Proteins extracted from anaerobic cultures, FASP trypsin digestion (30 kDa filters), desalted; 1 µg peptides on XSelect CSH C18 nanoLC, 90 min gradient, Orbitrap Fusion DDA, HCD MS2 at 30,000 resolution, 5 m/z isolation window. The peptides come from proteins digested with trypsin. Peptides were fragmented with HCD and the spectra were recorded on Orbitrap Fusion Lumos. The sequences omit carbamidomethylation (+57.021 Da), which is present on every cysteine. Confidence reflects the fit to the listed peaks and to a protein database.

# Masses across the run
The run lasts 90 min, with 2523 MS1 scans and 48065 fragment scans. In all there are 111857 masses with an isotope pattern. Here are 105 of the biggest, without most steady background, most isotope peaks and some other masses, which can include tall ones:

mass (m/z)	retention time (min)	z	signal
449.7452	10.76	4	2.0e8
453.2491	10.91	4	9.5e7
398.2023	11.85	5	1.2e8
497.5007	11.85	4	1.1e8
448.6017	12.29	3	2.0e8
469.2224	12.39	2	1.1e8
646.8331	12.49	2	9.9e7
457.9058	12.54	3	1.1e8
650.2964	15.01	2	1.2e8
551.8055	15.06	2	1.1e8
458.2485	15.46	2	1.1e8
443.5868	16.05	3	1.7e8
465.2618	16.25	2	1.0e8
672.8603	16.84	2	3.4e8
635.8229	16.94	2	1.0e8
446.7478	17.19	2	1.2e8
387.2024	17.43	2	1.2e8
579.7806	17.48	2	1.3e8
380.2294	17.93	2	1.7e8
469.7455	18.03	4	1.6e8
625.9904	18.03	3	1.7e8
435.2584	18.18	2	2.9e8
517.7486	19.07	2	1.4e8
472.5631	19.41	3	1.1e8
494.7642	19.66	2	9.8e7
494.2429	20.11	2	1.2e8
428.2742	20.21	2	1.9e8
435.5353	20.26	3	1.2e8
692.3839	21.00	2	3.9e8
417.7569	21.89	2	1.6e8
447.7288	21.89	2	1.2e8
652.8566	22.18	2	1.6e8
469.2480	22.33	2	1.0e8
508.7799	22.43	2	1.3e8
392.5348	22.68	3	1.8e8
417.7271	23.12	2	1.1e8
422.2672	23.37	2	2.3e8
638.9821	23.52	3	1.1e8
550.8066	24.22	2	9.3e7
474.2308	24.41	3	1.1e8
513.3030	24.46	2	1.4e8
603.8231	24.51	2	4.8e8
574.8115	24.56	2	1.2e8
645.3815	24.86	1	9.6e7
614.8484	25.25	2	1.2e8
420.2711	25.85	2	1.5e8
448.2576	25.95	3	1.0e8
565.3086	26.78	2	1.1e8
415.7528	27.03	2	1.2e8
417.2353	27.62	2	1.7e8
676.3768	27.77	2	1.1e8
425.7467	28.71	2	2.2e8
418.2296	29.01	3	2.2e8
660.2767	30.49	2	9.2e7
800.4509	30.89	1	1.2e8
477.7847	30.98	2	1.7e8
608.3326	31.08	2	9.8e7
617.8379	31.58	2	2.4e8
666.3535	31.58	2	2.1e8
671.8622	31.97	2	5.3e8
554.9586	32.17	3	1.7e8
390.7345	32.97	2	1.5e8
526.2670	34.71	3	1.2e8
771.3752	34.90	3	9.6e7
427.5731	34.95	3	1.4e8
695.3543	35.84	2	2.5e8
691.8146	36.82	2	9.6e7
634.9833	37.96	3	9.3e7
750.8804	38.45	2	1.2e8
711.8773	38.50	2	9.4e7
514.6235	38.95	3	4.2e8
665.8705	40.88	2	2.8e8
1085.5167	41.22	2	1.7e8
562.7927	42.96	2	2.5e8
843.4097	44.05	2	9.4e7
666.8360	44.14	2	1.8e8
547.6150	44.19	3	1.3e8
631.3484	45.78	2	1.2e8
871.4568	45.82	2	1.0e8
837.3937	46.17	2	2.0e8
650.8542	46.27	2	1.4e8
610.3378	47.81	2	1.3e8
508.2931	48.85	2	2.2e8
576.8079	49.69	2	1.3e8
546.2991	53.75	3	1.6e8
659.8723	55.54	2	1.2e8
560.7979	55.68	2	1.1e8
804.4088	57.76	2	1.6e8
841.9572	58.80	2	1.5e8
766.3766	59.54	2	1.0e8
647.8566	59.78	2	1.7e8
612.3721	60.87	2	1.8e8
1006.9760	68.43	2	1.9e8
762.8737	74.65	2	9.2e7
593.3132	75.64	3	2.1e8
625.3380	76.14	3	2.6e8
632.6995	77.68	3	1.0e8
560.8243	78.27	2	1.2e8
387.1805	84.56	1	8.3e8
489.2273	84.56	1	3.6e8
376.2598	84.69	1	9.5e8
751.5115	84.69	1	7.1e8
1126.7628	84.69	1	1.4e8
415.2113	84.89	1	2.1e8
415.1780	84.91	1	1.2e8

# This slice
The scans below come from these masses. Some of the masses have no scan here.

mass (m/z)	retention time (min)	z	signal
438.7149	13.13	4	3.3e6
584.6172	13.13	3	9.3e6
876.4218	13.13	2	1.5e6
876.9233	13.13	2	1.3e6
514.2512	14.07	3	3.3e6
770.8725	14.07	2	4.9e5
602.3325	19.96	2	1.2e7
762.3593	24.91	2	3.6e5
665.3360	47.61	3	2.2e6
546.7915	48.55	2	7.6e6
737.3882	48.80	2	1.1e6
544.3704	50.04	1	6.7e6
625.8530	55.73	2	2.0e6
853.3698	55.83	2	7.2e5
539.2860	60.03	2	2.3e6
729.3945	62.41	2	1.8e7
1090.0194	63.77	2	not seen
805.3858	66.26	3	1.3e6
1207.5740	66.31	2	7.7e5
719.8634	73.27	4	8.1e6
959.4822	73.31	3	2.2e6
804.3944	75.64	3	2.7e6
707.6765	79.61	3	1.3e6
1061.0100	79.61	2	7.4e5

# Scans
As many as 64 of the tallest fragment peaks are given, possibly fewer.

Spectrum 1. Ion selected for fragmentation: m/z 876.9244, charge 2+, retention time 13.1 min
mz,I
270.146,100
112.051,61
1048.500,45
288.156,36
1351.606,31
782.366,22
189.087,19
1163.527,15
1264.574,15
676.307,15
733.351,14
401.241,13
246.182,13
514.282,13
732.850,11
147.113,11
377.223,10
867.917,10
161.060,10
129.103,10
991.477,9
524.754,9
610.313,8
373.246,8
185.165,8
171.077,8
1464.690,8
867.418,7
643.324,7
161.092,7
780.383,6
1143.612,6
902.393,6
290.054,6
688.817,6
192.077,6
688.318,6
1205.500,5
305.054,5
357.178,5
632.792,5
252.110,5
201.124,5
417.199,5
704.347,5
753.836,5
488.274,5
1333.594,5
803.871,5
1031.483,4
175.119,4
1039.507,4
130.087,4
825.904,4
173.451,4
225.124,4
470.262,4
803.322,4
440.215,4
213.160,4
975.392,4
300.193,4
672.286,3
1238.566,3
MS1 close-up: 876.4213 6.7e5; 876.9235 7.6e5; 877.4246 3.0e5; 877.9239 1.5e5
What each peak is:
- y1+ +K, 147.113
- y2+ +V, 246.182
- y3+ +M, 377.223
- y4+ +H, 514.282
- y5+ +E, 643.324
- y6+ +H, 780.383
- y8+ +PN, 991.477
- y9+ +G, 1048.500
- y9++, 524.754
- y10+ +D, 1163.527
- y11+ +T, 1264.574
- y11++, 632.792
- y12+ +S, 1351.606
- y12++, 676.307
- y13+ +I, 1464.690
- y13++, 732.850
- y15++ +SV, 825.904
- b2+ +TS, 189.087
- b3+ +V, 288.156
- b4+ +I, 401.241
- b5+ +S, 488.274
- b7+ +TD, 704.347
- b12+, 1238.566
- b13++ +H, 688.318
- b14++ +M, 753.836
- y1-H2O+, 129.103
- y1-NH3+, 130.087
- y9-NH3+, 1031.483
- y12-H2O+, 1333.594
- b2-H2O+, 171.077
- b3-H2O+, 270.146
- b5-H2O+, 470.262
- a2+, 161.092
- a4+, 373.246
- parent-H2O++, 867.418
- parent-NH3++, 867.917
- int VI-CO, 185.165
- int IS, 201.124
- int VI, 213.160
- int NH, 252.110
- int SVI, 300.193
- int ISTD, 417.199
- b13++ M+1, 688.817
- y13++ M+1, 733.351
Best match: TSVISTDGPNHEHMVK isolated at M+1
Reliability: 99%

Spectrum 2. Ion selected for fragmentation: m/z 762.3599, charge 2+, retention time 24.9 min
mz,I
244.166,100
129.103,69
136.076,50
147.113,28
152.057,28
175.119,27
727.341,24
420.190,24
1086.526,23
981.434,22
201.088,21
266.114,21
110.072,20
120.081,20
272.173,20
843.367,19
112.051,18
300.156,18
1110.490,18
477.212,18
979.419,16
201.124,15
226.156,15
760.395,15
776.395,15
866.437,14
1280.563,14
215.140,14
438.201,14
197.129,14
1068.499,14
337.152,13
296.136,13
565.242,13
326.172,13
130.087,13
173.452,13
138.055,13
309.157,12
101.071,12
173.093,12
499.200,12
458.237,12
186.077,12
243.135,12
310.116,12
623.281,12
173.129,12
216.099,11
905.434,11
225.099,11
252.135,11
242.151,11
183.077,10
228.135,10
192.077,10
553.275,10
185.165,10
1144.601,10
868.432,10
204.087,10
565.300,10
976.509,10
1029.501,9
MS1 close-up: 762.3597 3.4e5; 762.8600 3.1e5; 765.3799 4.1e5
What each peak is:
- y1+ +K, 147.113
- y2+ +P, 244.166
- y5+ +HGD, 553.275
- y8+ +AEI, 866.437
- y9+ +Y, 1029.501
- y10+ +G, 1086.526
- b3+ +(pyro)-QGP, 266.114
- b4+ +A, 337.152
- b5+ +T, 438.201
- b13+, 1280.563
- y1-H2O+, 129.103
- y1-NH3+, 130.087
- y2-H2O+, 226.156
- b5-H2O+, 420.190
- b6-H2O+, 477.212
- a4+, 309.157
- int HGD, 310.116
- imm. Q, 101.071
- imm. H, 110.072
- imm. Y, 136.076
Best match: (pyro)-QGPATGYAEIHGDPK
Reliability: 99%

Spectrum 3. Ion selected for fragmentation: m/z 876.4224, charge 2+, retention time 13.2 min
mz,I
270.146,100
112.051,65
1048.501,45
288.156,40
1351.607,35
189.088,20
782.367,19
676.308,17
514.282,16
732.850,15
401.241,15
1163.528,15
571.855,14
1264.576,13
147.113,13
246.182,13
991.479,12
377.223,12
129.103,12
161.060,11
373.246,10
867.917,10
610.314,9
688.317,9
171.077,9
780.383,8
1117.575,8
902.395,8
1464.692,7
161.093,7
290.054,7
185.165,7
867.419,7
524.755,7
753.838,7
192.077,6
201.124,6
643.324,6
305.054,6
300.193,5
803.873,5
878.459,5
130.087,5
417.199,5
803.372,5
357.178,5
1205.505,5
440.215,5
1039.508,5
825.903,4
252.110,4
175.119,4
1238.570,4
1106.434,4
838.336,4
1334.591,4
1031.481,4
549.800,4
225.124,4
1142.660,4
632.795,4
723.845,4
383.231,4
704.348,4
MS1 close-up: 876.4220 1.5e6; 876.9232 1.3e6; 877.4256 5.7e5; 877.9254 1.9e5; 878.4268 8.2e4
What each peak is:
- y1+ +K, 147.113
- y2+ +V, 246.182
- y3+ +M, 377.223
- y4+ +H, 514.282
- y5+ +E, 643.324
- y6+ +H, 780.383
- y8+ +PN, 991.479
- y9+ +G, 1048.501
- y9++, 524.755
- y10+ +D, 1163.528
- y11+ +T, 1264.576
- y11++, 632.795
- y12+ +S, 1351.607
- y12++, 676.308
- y13+ +I, 1464.692
- y13++, 732.850
- y15++ +SV, 825.903
- b2+ +TS, 189.088
- b3+ +V, 288.156
- b4+ +I, 401.241
- b7+ +STD, 704.348
- b12+, 1238.570
- b13++ +H, 688.317
- b14++ +M, 753.838
- b15++ +V, 803.372
- y1-H2O+, 129.103
- y1-NH3+, 130.087
- y9-NH3+, 1031.481
- y12-NH3+, 1334.591
- y13-H2O++, 723.845
- b2-H2O+, 171.077
- b3-H2O+, 270.146
- b4-H2O+, 383.231
- a2+, 161.093
- a4+, 373.246
- parent-H2O++, 867.419
- parent-NH3++, 867.917
- int IS, 201.124
- int NH, 252.110
- int SVI, 300.193
- int ISTD, 417.199
- b15++ M+1, 803.873
Best match: TSVISTDGPNHEHMVK
Reliability: 99%

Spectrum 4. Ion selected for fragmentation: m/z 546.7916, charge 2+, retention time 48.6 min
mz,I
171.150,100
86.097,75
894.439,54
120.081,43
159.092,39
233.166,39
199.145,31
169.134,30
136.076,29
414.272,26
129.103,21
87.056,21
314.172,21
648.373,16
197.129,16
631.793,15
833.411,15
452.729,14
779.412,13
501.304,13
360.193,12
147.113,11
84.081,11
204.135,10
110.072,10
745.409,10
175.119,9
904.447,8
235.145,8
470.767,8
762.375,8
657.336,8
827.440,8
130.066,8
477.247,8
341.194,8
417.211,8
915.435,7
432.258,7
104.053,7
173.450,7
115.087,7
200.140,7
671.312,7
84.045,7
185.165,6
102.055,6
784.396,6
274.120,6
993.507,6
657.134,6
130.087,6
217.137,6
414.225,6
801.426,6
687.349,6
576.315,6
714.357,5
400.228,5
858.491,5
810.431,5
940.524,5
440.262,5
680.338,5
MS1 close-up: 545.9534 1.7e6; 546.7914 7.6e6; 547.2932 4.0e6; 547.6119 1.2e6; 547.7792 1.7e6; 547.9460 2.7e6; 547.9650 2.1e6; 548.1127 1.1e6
What each peak is:
- y1+ +K, 147.113
- y2+ +G, 204.135
- y4+ +PI, 414.272
- y5+ +S, 501.304
- y6+ +F, 648.373
- y7+ +M, 779.412
- y8+ +D, 894.439
- y9+ +V, 993.507
- b2+ +VV, 199.145
- b3+ +D, 314.172
- y1-H2O+, 129.103
- y1-NH3+, 130.087
- a2+, 171.150
- imm. K-NH3, 84.081
- imm. L/I, 86.097
- imm. M, 104.053
- imm. F, 120.081
Best match: VVDMFSPIGK
Reliability: 99%

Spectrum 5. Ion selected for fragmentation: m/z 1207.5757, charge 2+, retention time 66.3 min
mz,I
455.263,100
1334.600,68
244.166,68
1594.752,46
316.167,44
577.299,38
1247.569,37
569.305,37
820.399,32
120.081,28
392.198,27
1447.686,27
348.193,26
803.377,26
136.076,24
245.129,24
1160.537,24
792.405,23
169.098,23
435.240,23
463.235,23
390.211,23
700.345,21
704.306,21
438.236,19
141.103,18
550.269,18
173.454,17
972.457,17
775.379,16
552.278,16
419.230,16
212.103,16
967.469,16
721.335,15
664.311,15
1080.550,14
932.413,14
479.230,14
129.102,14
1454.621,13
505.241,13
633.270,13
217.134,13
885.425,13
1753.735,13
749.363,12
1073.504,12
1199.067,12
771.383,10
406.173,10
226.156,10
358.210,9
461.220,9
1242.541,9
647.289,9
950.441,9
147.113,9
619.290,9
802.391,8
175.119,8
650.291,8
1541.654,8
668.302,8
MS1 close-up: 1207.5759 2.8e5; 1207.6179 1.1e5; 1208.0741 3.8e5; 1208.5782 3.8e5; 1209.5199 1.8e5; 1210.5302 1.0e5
What each peak is:
- y1+ +K, 147.113
- y2+ +P, 244.166
- y3+ +N, 358.210
- y4+ +P, 455.263
- y5+ +N, 569.305
- y6+ +M, 700.345
- y7+ +A, 771.383
- y8+ +N, 885.425
- y9+ +S, 972.457
- y10+ +T, 1073.504
- y11+ +S, 1160.537
- y12+ +S, 1247.569
- y13+ +S, 1334.600
- y14+ +L, 1447.686
- y15+ +F, 1594.752
- b2+ +AP, 169.098
- b3+ +F, 316.167
- b4+ +F, 463.235
- b5+ +S, 550.269
- b6+ +N, 664.311
- b7+ +G, 721.335
- b8+ +V, 820.399
- b9+ +F, 967.469
- b10+ +L, 1080.550
- y1-H2O+, 129.102
- y2-H2O+, 226.156
- y4-NH3+, 438.236
- y5-NH3+, 552.278
- b6-NH3+, 647.289
- b7-NH3+, 704.306
- b8-H2O+, 802.391
- b8-NH3+, 803.377
- b9-NH3+, 950.441
- a2+, 141.103
- a4+, 435.240
- a8+, 792.405
- parent-NH3++, 1199.067
- int NP, 212.103
- int PF-CO, 217.134
- int PF, 245.129
- int FLS, 348.193
- int PFF, 392.198
- int FSNG, 406.173
- int PFFS, 479.230
- int PFFSNG, 650.291
- imm. F, 120.081
Best match: APFFSNGVFLSSSTSNAMNPNPK
Reliability: 99%

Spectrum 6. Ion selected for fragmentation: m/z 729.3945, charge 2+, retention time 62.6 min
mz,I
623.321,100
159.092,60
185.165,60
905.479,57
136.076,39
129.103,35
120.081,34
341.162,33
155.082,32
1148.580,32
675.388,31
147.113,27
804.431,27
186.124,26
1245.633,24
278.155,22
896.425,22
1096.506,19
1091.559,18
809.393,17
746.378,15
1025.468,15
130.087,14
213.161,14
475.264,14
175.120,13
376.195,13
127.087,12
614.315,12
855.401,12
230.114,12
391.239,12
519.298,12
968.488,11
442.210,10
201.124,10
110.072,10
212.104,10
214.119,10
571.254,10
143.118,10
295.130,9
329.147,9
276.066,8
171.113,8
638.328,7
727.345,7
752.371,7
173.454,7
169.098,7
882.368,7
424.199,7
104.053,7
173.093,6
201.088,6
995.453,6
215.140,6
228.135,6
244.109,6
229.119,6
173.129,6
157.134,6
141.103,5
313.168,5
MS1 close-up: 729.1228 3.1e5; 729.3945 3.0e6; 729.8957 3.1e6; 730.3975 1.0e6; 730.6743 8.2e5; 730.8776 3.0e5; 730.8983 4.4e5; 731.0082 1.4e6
What each peak is:
- y1+ +K, 147.113
- y2+ +M, 278.155
- y3+ +L, 391.239
- y4+ +Q, 519.298
- y6+ +GV, 675.388
- y7+ +E, 804.431
- y8+ +T, 905.479
- y9+ +W, 1091.559
- y10+ +G, 1148.580
- y11+ +P, 1245.633
- y11++, 623.321
- b2+ +VI, 213.161
- y1-H2O+, 129.103
- y1-NH3+, 130.087
- y11-H2O++, 614.315
- a2+, 185.165
- int PG-CO, 127.087
- int PG, 155.082
- int VQ, 228.135
- int GW, 244.109
- int PGW, 341.162
- int PGWT, 442.210
- int PGWTE, 571.254
- imm. M, 104.053
- imm. W, 159.092
Best match: VIPGWTEGVQLMK
Reliability: 99%

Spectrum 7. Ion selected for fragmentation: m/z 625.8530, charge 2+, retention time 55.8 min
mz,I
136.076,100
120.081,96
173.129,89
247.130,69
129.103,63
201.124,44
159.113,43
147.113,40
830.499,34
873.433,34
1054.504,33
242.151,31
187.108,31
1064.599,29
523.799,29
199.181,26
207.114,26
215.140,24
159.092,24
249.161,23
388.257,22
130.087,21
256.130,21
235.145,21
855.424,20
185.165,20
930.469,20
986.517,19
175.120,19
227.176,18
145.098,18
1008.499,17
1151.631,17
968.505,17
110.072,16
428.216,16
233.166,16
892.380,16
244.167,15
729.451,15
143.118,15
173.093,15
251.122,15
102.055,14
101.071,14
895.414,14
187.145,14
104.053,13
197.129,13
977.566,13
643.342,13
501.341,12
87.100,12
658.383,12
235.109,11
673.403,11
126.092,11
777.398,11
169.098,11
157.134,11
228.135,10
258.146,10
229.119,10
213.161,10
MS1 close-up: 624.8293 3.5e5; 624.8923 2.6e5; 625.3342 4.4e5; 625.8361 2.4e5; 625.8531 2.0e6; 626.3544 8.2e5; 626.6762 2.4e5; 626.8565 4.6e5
What each peak is:
- y1+ +K, 147.113
- y3+ +LQ, 388.257
- y4+ +I, 501.341
- y6+ +DI, 729.451
- y7+ +T, 830.499
- y8+ +F, 977.566
- y9+ +S, 1064.599
- y10+ +S, 1151.631
- b2+ +VS, 187.108
- y1-H2O+, 129.103
- y1-NH3+, 130.087
- y2-NH3+, 258.146
- y9-H2O++, 523.799
- b2-H2O+, 169.098
- b3-H2O+, 256.130
- a2+, 159.113
- imm. Q, 101.071
- imm. F, 120.081
Best match: VSSFTDIILQK
Reliability: 99%

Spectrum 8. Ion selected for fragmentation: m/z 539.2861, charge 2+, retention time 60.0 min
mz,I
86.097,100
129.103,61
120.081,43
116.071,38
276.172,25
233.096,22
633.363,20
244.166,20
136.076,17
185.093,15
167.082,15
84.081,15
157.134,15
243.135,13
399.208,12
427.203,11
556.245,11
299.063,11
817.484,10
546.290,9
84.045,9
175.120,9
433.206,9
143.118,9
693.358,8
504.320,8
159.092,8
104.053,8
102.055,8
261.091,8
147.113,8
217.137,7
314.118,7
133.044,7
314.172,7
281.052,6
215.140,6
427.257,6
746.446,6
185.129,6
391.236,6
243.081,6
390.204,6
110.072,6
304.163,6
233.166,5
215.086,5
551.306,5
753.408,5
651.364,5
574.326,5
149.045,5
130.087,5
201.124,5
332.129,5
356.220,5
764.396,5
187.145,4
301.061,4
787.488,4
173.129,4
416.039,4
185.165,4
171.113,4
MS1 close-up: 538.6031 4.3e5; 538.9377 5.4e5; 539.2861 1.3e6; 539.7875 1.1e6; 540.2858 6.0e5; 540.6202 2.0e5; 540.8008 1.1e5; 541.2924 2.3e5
What each peak is:
- y1+ +P, 116.071
- y2+ +K, 244.166
- y3+ +F, 391.236
- y4+ +L, 504.320
- y5+ +E, 633.363
- y6+ +I, 746.446
- y7+ +A, 817.484
- b2+ +EM, 261.091
- b3+ +A, 332.129
- b2-H2O+, 243.081
- b3-H2O+, 314.118
- b4-H2O+, 427.203
- b5-H2O+, 556.245
- a1+, 102.055
- a2+, 233.096
- int AI-CO, 157.134
- int AI, 185.129
- int IE-CO, 215.140
- int IE, 243.135
- int FK, 276.172
- int AIE, 314.172
- int IEL, 356.220
- int ELF, 390.204
- int AIEL, 427.257
- imm. E-H2O, 84.045
- imm. K-NH3, 84.081
- imm. L/I, 86.097
- imm. M, 104.053
- imm. F, 120.081
Best match: EMAIELFKP
Reliability: 75%
Other contenders: EMALELFKP [20%]

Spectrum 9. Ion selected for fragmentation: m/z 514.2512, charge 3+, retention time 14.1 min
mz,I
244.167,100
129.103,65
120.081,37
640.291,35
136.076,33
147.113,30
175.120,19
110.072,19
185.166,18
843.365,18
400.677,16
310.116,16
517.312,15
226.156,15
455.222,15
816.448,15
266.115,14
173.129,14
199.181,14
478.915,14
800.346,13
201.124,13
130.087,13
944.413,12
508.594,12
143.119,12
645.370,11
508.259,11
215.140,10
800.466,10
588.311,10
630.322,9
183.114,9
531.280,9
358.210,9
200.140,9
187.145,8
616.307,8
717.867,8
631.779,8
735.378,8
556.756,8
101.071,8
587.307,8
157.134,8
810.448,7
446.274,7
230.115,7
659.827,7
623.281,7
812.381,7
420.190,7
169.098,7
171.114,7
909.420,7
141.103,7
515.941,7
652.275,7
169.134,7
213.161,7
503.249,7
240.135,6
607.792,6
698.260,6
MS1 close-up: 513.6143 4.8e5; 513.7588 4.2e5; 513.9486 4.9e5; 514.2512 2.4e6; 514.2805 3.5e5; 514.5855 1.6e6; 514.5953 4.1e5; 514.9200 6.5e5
Relative to scan 2, the neutral mass is about 17.03 Da heavier. The peaks in common include that scan's y1+ and y2+. Shifted by that mass: that scan's b5+ to 455.222.
What each peak is:
- y1+ +K, 147.113
- y2+ +P, 244.167
- b5+, 455.222
- y1-H2O+, 129.103
- y1-NH3+, 130.087
- y2-H2O+, 226.156
- b3-NH3+, 266.115
- b13-H2O++, 640.291
- a1+, 101.071
- int ATG, 230.115
- int HGD, 310.116
- imm. H, 110.072
- imm. Y, 136.076
Best match: QGPATGYAEIHGDPK
Reliability: 60%

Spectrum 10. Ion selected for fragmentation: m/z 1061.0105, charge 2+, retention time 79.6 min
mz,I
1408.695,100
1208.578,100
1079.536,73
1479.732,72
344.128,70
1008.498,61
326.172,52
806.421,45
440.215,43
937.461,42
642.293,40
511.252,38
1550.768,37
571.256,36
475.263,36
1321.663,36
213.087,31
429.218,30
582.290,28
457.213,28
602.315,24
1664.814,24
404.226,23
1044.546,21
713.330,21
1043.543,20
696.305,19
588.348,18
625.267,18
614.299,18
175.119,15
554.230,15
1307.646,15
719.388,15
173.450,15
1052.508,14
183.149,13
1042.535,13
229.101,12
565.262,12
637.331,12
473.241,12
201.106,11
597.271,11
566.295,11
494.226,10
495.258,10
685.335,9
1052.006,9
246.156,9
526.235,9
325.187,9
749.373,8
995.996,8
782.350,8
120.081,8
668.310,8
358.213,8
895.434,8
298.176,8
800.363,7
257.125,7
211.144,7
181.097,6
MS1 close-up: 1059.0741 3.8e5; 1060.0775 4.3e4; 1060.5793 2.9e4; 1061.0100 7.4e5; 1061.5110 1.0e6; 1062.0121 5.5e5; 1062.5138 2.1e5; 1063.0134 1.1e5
What each peak is:
- y1+ +R, 175.119
- y2+ +A, 246.156
- y4+ +GT, 404.226
- y5+ +A, 475.263
- y6+ +I, 588.348
- y7+ +M, 719.388
- y8+ +S, 806.421
- y9+ +M, 937.461
- y10+ +A, 1008.498
- y11+ +A, 1079.536
- y12+ +E, 1208.578
- y13+ +L, 1321.663
- y14+ +S, 1408.695
- y15+ +A, 1479.732
- y16+ +A, 1550.768
- y17+ +N, 1664.814
- b2+ +MP, 229.101
- b3+ +D, 344.128
- b4+ +L, 457.213
- b5+ +N, 571.256
- b6+ +A, 642.293
- b7+ +A, 713.330
- b8+ +S, 800.363
- b5-NH3+, 554.230
- b6-NH3+, 625.267
- b7-NH3+, 696.305
- b8-H2O+, 782.350
- b9-H2O+, 895.434
- a2+, 201.106
- a4+, 429.218
- a6+, 614.299
- a7+, 685.335
- parent-H2O++, 1052.006
- parent-NH3++, 1052.508
- int PD, 213.087
- int NAA, 257.125
- int PDL, 326.172
- int PDLN, 440.215
- int PDLNA, 511.252
- int PDLNAA, 582.290
Best match: MPDLNAASLEAAMSMIAGTAR
Reliability: 99%

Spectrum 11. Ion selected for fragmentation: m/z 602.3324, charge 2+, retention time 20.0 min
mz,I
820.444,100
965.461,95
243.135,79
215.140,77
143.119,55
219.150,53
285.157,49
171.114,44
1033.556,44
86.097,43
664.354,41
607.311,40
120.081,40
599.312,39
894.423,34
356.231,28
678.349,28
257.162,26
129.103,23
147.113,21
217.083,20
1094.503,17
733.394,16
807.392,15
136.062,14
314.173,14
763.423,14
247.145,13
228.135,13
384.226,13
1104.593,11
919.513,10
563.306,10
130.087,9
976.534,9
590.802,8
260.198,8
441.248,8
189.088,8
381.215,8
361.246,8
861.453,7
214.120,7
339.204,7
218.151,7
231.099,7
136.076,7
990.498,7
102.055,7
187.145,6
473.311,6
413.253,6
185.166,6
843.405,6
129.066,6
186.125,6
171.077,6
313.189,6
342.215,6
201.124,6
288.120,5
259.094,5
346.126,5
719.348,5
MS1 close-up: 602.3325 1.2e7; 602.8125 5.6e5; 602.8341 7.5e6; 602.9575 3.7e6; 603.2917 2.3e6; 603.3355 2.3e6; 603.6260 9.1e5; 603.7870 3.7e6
What each peak is:
- y1+ +K, 147.113
- y2+ +L, 260.198
- y3+ +T, 361.246
- y5+ +SD, 563.306
- y6+ +T, 664.354
- y7+ +V, 763.423
- y8+ +G, 820.444
- y9+ +V, 919.513
- y10+ +G, 976.534
- y11+ +G, 1033.556
- y12+ +A, 1104.593
- b2+ +VA, 171.114
- b3+ +G, 228.135
- b4+ +G, 285.157
- b5+ +V, 384.226
- b6+ +G, 441.248
- y1-H2O+, 129.103
- y1-NH3+, 130.087
- a2+, 143.119
- a4+, 257.162
- a5+, 356.231
- a6+, 413.253
- int GGV, 214.120
- int GVGV, 313.189
- imm. L/I, 86.097
Best match: VAGGVGVTSDTLK
Reliability: 99%

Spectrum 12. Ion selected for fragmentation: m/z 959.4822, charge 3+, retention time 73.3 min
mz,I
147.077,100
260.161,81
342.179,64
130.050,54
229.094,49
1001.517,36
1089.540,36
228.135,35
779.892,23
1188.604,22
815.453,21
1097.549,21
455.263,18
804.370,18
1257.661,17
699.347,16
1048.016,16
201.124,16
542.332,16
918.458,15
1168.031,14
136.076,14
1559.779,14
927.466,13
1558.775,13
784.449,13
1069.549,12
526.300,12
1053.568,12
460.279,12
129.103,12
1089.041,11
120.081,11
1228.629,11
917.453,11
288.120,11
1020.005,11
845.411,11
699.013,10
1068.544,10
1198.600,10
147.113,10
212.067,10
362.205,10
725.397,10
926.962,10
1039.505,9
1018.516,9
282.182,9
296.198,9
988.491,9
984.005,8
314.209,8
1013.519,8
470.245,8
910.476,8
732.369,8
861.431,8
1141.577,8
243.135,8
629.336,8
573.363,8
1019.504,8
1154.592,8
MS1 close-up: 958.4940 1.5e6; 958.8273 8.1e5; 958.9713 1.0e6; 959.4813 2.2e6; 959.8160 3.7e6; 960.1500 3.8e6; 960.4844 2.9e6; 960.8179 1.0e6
What each peak is:
- y1+ +K, 147.113
- y4+ +ASG, 362.205
- y11+, 1053.568
- y13+ +GF, 1257.661
- y13++, 629.336
- b6+, 784.449
- b9+ +GGD, 1013.519
- b11+ +GA, 1141.577
- y1-H2O+, 129.103
- imm. F, 120.081
- imm. Y, 136.076
Best match: RSQWIIGGDGASYDIGFGGLDHVIASGK
Reliability: 90%

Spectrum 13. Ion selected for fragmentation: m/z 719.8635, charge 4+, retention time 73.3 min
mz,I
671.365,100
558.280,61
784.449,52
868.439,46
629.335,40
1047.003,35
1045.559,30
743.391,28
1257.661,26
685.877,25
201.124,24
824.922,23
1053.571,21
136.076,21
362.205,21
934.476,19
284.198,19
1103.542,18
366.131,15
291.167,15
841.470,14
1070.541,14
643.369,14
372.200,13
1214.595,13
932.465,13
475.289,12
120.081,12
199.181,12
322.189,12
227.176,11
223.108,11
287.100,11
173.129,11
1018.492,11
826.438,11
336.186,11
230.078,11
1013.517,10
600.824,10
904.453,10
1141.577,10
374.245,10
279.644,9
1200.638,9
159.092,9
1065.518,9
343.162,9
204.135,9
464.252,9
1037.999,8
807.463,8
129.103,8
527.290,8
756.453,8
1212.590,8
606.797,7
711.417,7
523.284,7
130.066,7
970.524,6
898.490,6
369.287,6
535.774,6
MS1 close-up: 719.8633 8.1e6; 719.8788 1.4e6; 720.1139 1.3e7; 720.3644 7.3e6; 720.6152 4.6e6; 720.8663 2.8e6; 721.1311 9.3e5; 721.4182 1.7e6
The same neutral mass as scan 12, at another charge and at about the same time. The peaks in common include scan 12's b6+, b9+, b11+, y4+, y11+, y13+ and y13++.
What each peak is:
- y2+ +GK, 204.135
- y3+ +S, 291.167
- y4+ +A, 362.205
- y5+ +I, 475.289
- y7+ +HV, 711.417
- y8+ +D, 826.438
- y11+ +GGL, 1053.571
- y11++, 527.290
- y12+ +F, 1200.638
- y12++, 600.824
- y13+ +G, 1257.661
- y13++, 629.335
- y14++ +I, 685.877
- y15++ +D, 743.391
- y16++ +Y, 824.922
- y17++ +S, 868.439
- y19++ +GA, 932.465
- y21++ +GD, 1018.492
- y22++ +G, 1047.003
- y23++ +I, 1103.542
- b3+ +RSQ, 372.200
- b4+ +W, 558.280
- b4++, 279.644
- b5+ +I, 671.365
- b5++, 336.186
- b6+ +I, 784.449
- b7+ +G, 841.470
- b8+ +G, 898.490
- b9+ +D, 1013.517
- b10+ +G, 1070.541
- b10++, 535.774
- b11+ +A, 1141.577
- y1-H2O+, 129.103
- y22-H2O++, 1037.999
- a5+, 643.369
- a6+, 756.453
- int II-CO, 199.181
- int II, 227.176
- int GGD, 230.078
- int IIG, 284.198
- int GGDG, 287.100
- int IGGD, 343.162
- int SYD, 366.131
- imm. F, 120.081
- imm. Y, 136.076
- imm. W, 159.092
Best match: RSQWIIGGDGASYDIGFGGLDHVIASGK
Reliability: 99%

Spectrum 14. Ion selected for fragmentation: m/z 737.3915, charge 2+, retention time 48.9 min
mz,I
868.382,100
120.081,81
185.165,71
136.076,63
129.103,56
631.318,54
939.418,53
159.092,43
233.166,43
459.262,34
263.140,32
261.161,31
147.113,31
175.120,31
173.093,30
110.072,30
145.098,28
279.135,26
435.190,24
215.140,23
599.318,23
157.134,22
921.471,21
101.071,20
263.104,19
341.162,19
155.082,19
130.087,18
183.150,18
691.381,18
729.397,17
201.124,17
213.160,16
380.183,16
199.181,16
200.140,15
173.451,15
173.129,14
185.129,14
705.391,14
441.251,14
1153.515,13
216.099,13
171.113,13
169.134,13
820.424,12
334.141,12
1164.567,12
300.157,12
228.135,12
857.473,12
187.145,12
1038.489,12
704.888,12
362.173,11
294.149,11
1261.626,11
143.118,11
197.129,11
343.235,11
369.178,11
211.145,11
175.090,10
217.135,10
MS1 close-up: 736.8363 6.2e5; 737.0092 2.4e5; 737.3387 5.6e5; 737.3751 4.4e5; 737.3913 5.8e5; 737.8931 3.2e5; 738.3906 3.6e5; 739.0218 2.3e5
Compared with scan 6, this peptide measures about 15.99 Da heavier. Shared peaks include that scan's b2+ and y1+. Shifted by that mass: that scan's y2+ to 294.149, y6+ to 691.381, y7+ to 820.424, y8+ to 921.471, y10+ to 1164.567.
What each peak is:
- y1+ +K, 147.113
- y2+ +M(ox), 294.149
- y6+, 691.381
- y7+ +E, 820.424
- y8+ +T, 921.471
- y10+ +GW, 1164.567
- y11+ +P, 1261.626
- y11++, 631.318
- b2+ +VI, 213.160
- y1-H2O+, 129.103
- y1-NH3+, 130.087
- y3-CH4SO+, 343.235
- y8-CH4SO+, 857.473
- y11-CH4SO++, 599.318
- a2+, 185.165
- parent-CH4SO++, 705.391
- int PGW, 341.162
- imm. Q, 101.071
- imm. W, 159.092
Best match: VIPGWTEGVQLM(ox)K
Reliability: 99%

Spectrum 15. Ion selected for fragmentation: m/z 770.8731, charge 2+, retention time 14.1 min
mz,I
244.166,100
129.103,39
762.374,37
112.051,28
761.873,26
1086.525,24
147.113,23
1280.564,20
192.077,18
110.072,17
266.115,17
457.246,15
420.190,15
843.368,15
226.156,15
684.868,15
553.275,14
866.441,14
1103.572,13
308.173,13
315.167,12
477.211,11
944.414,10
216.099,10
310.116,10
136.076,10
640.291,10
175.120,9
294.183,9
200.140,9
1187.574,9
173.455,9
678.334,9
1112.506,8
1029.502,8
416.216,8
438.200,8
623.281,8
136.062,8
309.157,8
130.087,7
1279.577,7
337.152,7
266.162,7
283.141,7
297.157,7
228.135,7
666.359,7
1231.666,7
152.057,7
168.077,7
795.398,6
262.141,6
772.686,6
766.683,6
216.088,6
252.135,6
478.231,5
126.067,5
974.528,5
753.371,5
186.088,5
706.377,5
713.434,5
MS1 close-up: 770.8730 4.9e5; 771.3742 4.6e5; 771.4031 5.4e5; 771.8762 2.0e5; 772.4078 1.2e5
Compared with scan 2, the neutral mass is about 17.03 Da heavier. Recurring here: scan 2's y1+, y2+, y5+, y8+, y9+ and y10+. Shifted by that mass: scan 2's b3+ to 283.141.
What each peak is:
- y1+ +K, 147.113
- y2+ +P, 244.166
- y4+ +GD, 416.216
- y5+ +H, 553.275
- y6+ +I, 666.359
- y7+ +E, 795.398
- y8+ +A, 866.441
- y9+ +Y, 1029.502
- y10+ +G, 1086.525
- y11+ +T, 1187.574
- y13++ +PA, 678.334
- b2+ +QG, 186.088
- b3+ +P, 283.141
- y1-H2O+, 129.103
- y1-NH3+, 130.087
- y2-H2O+, 226.156
- b2-H2O+, 168.077
- b3-NH3+, 266.115
- b4-NH3+, 337.152
- b5-NH3+, 438.200
- b13-H2O+, 1279.577
- b13-NH3+, 1280.564
- b13-H2O++, 640.291
- parent-H2O++, 761.873
- int IHG, 308.173
- int HGD, 310.116
- imm. H, 110.072
- imm. Y, 136.076
- parent-H2O++ M+1, 762.374
Best match: QGPATGYAEIHGDPK
Reliability: 99%

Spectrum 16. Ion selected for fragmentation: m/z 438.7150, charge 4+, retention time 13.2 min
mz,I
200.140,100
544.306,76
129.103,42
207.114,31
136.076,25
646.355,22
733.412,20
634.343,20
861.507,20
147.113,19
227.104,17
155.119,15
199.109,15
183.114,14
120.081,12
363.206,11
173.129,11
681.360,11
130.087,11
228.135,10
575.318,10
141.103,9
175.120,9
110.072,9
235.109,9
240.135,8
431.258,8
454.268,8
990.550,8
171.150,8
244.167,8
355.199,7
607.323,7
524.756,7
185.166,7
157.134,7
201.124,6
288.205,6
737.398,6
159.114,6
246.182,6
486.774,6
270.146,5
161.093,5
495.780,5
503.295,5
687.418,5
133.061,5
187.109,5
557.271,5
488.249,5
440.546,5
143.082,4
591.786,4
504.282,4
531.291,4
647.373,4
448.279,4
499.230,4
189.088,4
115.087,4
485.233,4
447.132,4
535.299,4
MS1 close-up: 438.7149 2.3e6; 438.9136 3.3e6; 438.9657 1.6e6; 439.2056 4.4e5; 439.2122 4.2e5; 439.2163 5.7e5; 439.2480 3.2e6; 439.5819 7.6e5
Same neutral mass as scan 3, at another charge and at about the same time. The peaks in common include that scan's b2+, y1+, y2+ and y9++.
What each peak is:
- y1+ +K, 147.113
- y2+ +V, 246.182
- y9++, 524.756
- b2+ +TS, 189.088
- y1-H2O+, 129.103
- y1-NH3+, 130.087
- b3-H2O+, 270.146
- a2+, 161.093
- imm. H, 110.072
Best match: TSVISTDGPNHEHMVK
Reliability: 90%

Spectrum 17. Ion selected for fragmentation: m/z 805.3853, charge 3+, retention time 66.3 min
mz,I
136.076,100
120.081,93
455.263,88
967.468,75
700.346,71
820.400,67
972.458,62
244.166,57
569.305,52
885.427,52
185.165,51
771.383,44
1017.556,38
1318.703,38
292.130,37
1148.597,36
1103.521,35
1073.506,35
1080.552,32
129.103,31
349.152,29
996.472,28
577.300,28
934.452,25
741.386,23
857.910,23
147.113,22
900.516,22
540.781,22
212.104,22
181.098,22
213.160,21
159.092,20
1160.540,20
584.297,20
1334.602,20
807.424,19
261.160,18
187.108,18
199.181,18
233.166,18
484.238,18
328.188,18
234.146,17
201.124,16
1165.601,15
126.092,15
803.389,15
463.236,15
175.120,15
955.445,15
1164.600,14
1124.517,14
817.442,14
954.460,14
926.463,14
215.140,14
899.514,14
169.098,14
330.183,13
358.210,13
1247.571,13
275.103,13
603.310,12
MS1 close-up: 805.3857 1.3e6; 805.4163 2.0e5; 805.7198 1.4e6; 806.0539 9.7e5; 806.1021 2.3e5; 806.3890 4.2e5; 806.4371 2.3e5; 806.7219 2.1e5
Same neutral mass as scan 5, in a different charge state and at about the same time. Shared peaks include scan 5's y6+, y7+, y8+, y9+, y10+, y11+, y12+ and y13+.
What each peak is:
- y1+ +K, 147.113
- y2+ +P, 244.166
- y3+ +N, 358.210
- y4+ +P, 455.263
- y5+ +N, 569.305
- y6+ +M, 700.346
- y7+ +A, 771.383
- y8+ +N, 885.427
- y9+ +S, 972.458
- y10+ +T, 1073.506
- y11+ +S, 1160.540
- y12+ +S, 1247.571
- y13+ +S, 1334.602
- b2+ +AP, 169.098
- b4+ +FF, 463.236
- b8+, 820.400
- b9+ +F, 967.468
- b10+ +L, 1080.552
- y1-H2O+, 129.103
- int LS, 201.124
- int NP, 212.104
- int FL-CO, 233.166
- int FL, 261.160
- imm. F, 120.081
Best match: APFFSNGVFLSSSTSNAMNPNPK
Reliability: 99%
Further peaks fit a co-eluting peptide: YQGLMSLQDALGVSK/2 at m/z 805.42, with y2+ 234.146, b2+ 292.130, b3+ 349.152, y8+ 817.442, y10+ 1017.556, y11+ 1148.597, y13+ 1318.703

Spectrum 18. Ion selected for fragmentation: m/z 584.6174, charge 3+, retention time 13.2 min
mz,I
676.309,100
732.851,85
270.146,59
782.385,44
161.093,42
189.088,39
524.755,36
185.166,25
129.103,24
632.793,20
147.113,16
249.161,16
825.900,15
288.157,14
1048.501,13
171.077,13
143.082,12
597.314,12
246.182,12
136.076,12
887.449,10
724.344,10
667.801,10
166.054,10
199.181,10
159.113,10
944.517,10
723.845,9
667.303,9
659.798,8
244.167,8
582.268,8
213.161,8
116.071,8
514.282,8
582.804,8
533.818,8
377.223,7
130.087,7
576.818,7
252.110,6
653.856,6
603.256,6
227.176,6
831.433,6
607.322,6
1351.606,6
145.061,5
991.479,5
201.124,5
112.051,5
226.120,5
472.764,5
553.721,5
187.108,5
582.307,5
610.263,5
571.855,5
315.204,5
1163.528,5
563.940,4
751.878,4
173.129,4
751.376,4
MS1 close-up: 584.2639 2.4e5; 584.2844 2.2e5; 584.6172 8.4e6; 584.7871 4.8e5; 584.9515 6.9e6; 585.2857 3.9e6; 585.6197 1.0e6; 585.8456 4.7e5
Same neutral mass as scan 3, in a different charge state and at about the same time. Shared peaks include that scan's y9+, y9++, y10+, y11++, y12+, y12++, y13++ and y15++.
What each peak is:
- y1+ +K, 147.113
- y2+ +V, 246.182
- y3+ +M, 377.223
- y4+ +H, 514.282
- y8+, 991.479
- y9+ +G, 1048.501
- y9++, 524.755
- y10+ +D, 1163.528
- y10++, 582.268
- y11++ +T, 632.793
- y12+ +S, 1351.606
- y12++, 676.309
- y13++ +I, 732.851
- y14++ +V, 782.385
- y15++ +S, 825.900
- b2+ +TS, 189.088
- b3+ +V, 288.157
- y1-H2O+, 129.103
- y1-NH3+, 130.087
- y12-H2O++, 667.303
- y12-NH3++, 667.801
- y13-H2O++, 723.845
- y13-NH3++, 724.344
- b2-H2O+, 171.077
- b3-H2O+, 270.146
- a2+, 161.093
- int SV-CO, 159.113
- int IS-CO, 173.129
- int VI-CO, 185.166
- int SV, 187.108
- int IS, 201.124
- int VI, 213.161
- int NH, 252.110
Best match: TSVISTDGPNHEHMVK
Reliability: 99%

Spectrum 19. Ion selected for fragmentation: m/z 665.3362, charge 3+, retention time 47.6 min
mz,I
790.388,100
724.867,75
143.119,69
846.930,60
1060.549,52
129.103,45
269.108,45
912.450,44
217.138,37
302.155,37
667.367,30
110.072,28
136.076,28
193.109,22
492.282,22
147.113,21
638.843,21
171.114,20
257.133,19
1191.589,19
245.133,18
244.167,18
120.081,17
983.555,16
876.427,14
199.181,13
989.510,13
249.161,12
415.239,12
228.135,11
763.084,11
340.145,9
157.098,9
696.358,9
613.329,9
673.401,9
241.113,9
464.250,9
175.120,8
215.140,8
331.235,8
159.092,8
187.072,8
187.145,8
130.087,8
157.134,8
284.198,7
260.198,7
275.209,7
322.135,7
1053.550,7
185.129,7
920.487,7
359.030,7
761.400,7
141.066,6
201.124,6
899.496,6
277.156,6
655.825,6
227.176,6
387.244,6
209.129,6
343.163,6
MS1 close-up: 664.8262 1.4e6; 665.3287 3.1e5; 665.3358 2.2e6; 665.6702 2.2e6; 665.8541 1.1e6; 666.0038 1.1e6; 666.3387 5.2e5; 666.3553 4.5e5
What each peak is:
- y1+ +K, 147.113
- y2+ +L, 260.198
- y3+ +A, 331.235
- y13++, 638.843
- y14++ +D, 696.358
- y15++ +G, 724.867
- y16++ +M, 790.388
- y17++ +L, 846.930
- y18++ +M, 912.450
- b2+ +GI, 171.114
- b3+ +M, 302.155
- b4+ +L, 415.239
- y1-H2O+, 129.103
- y1-NH3+, 130.087
- a2+, 143.119
- a4+, 387.244
- int AL-CO, 157.134
- int AL, 185.129
- int SI, 201.124
- int IM-CO, 217.138
- int IM, 245.133
Best match: GIMLMGDSGAGKSESIEALK
Reliability: 90%

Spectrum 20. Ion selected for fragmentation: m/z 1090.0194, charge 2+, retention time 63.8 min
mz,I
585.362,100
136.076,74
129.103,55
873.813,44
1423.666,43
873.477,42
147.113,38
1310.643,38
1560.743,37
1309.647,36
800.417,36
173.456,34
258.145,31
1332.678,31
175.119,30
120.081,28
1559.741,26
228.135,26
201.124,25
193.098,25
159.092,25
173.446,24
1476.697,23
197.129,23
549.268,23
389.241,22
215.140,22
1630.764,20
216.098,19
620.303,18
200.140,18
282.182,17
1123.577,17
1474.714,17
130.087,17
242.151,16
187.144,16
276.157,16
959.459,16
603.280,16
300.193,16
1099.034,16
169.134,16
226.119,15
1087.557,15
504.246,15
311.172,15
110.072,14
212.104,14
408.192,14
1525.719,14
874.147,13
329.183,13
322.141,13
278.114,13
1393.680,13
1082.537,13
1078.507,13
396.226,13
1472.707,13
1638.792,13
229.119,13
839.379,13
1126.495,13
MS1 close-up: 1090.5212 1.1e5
What each peak is:
- y1+ +K, 147.113
- y2+ +E, 276.157
- y3+ +I, 389.241
- y5+ +PV, 585.362
- y9+, 1123.577
- y11+ +GE, 1309.647
- y12+ +Y, 1472.707
- y13+ +S, 1559.741
- y14+ +A, 1630.764
- b3+ +GYT, 322.141
- b5+ +NL, 549.268
- b6+ +A, 620.303
- y1-H2O+, 129.103
- y1-NH3+, 130.087
- y2-H2O+, 258.145
- b6-NH3+, 603.280
- a2+, 193.098
- int TNL-H2O, 311.172
- int TNL, 329.183
- imm. F, 120.081
- imm. Y, 136.076
- y11+ M+1, 1310.643
- y13+ M+1, 1560.743
Best match: GYTNLASYGEYNNFPVIEK
Reliability: 99%

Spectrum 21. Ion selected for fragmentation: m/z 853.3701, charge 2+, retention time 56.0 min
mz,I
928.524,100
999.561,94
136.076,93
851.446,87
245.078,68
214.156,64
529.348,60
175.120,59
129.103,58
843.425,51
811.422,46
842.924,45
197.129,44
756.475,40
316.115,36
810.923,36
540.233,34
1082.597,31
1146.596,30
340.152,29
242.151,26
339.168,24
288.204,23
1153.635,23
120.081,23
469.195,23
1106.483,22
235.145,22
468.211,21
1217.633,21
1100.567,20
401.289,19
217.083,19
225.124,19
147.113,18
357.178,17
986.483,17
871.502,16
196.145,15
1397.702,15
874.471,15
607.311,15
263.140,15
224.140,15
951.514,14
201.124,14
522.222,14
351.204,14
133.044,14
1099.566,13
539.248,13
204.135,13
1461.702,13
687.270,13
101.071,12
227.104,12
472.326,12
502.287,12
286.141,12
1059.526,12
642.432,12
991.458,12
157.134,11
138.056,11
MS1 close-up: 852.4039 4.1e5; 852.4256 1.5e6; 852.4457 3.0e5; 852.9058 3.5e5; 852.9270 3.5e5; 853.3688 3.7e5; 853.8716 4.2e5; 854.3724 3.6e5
What each peak is:
- y1+ +K, 147.113
- y2+ +G, 204.135
- y3+ +F, 351.204
- y8+, 991.458
- y9+ +D, 1106.483
- b2+ +DE, 245.078
- b3+ +A, 316.115
- y1-H2O+, 129.103
- a2+, 217.083
- imm. Q, 101.071
- imm. F, 120.081
- imm. Y, 136.076
Best match: DEAGNIDYSQDFFGK
Reliability: 99%
Further peaks fit a co-eluting peptide: QLDEAM(ox)AGDNIGALLR/2 at m/z 851.92, with y1+ 175.120, b2+ 242.151, y2+ 288.204, b3+ 357.178, y3+ 401.289, y4+ 472.326, y5+ 529.348, y6+ 642.432, y7+ 756.475, y8+ 871.502, y9+ 928.524, y10+ 999.561, y11+ 1146.596, y12+ 1217.633, y14+ 1461.702

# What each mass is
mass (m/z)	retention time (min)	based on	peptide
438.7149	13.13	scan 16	TSVISTDGPNHEHMVK
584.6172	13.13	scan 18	TSVISTDGPNHEHMVK
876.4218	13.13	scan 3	TSVISTDGPNHEHMVK
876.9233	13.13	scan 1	TSVISTDGPNHEHMVK isolated at M+1
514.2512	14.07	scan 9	QGPATGYAEIHGDPK (uncertain)
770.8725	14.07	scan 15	QGPATGYAEIHGDPK
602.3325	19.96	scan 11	VAGGVGVTSDTLK
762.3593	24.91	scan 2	(pyro)-QGPATGYAEIHGDPK
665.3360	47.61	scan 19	GIMLMGDSGAGKSESIEALK
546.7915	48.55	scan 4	VVDMFSPIGK
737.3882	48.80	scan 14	VIPGWTEGVQLM(ox)K
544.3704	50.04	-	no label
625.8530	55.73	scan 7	VSSFTDIILQK
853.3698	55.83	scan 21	DEAGNIDYSQDFFGK
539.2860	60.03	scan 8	EMAIELFKP (I or L uncertain)
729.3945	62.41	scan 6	VIPGWTEGVQLMK
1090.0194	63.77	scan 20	GYTNLASYGEYNNFPVIEK
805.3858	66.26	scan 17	APFFSNGVFLSSSTSNAMNPNPK
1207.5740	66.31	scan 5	APFFSNGVFLSSSTSNAMNPNPK
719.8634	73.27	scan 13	RSQWIIGGDGASYDIGFGGLDHVIASGK
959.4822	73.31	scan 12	RSQWIIGGDGASYDIGFGGLDHVIASGK
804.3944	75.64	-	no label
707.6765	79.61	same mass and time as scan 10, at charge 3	MPDLNAASLEAAMSMIAGTAR
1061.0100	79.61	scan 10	MPDLNAASLEAAMSMIAGTAR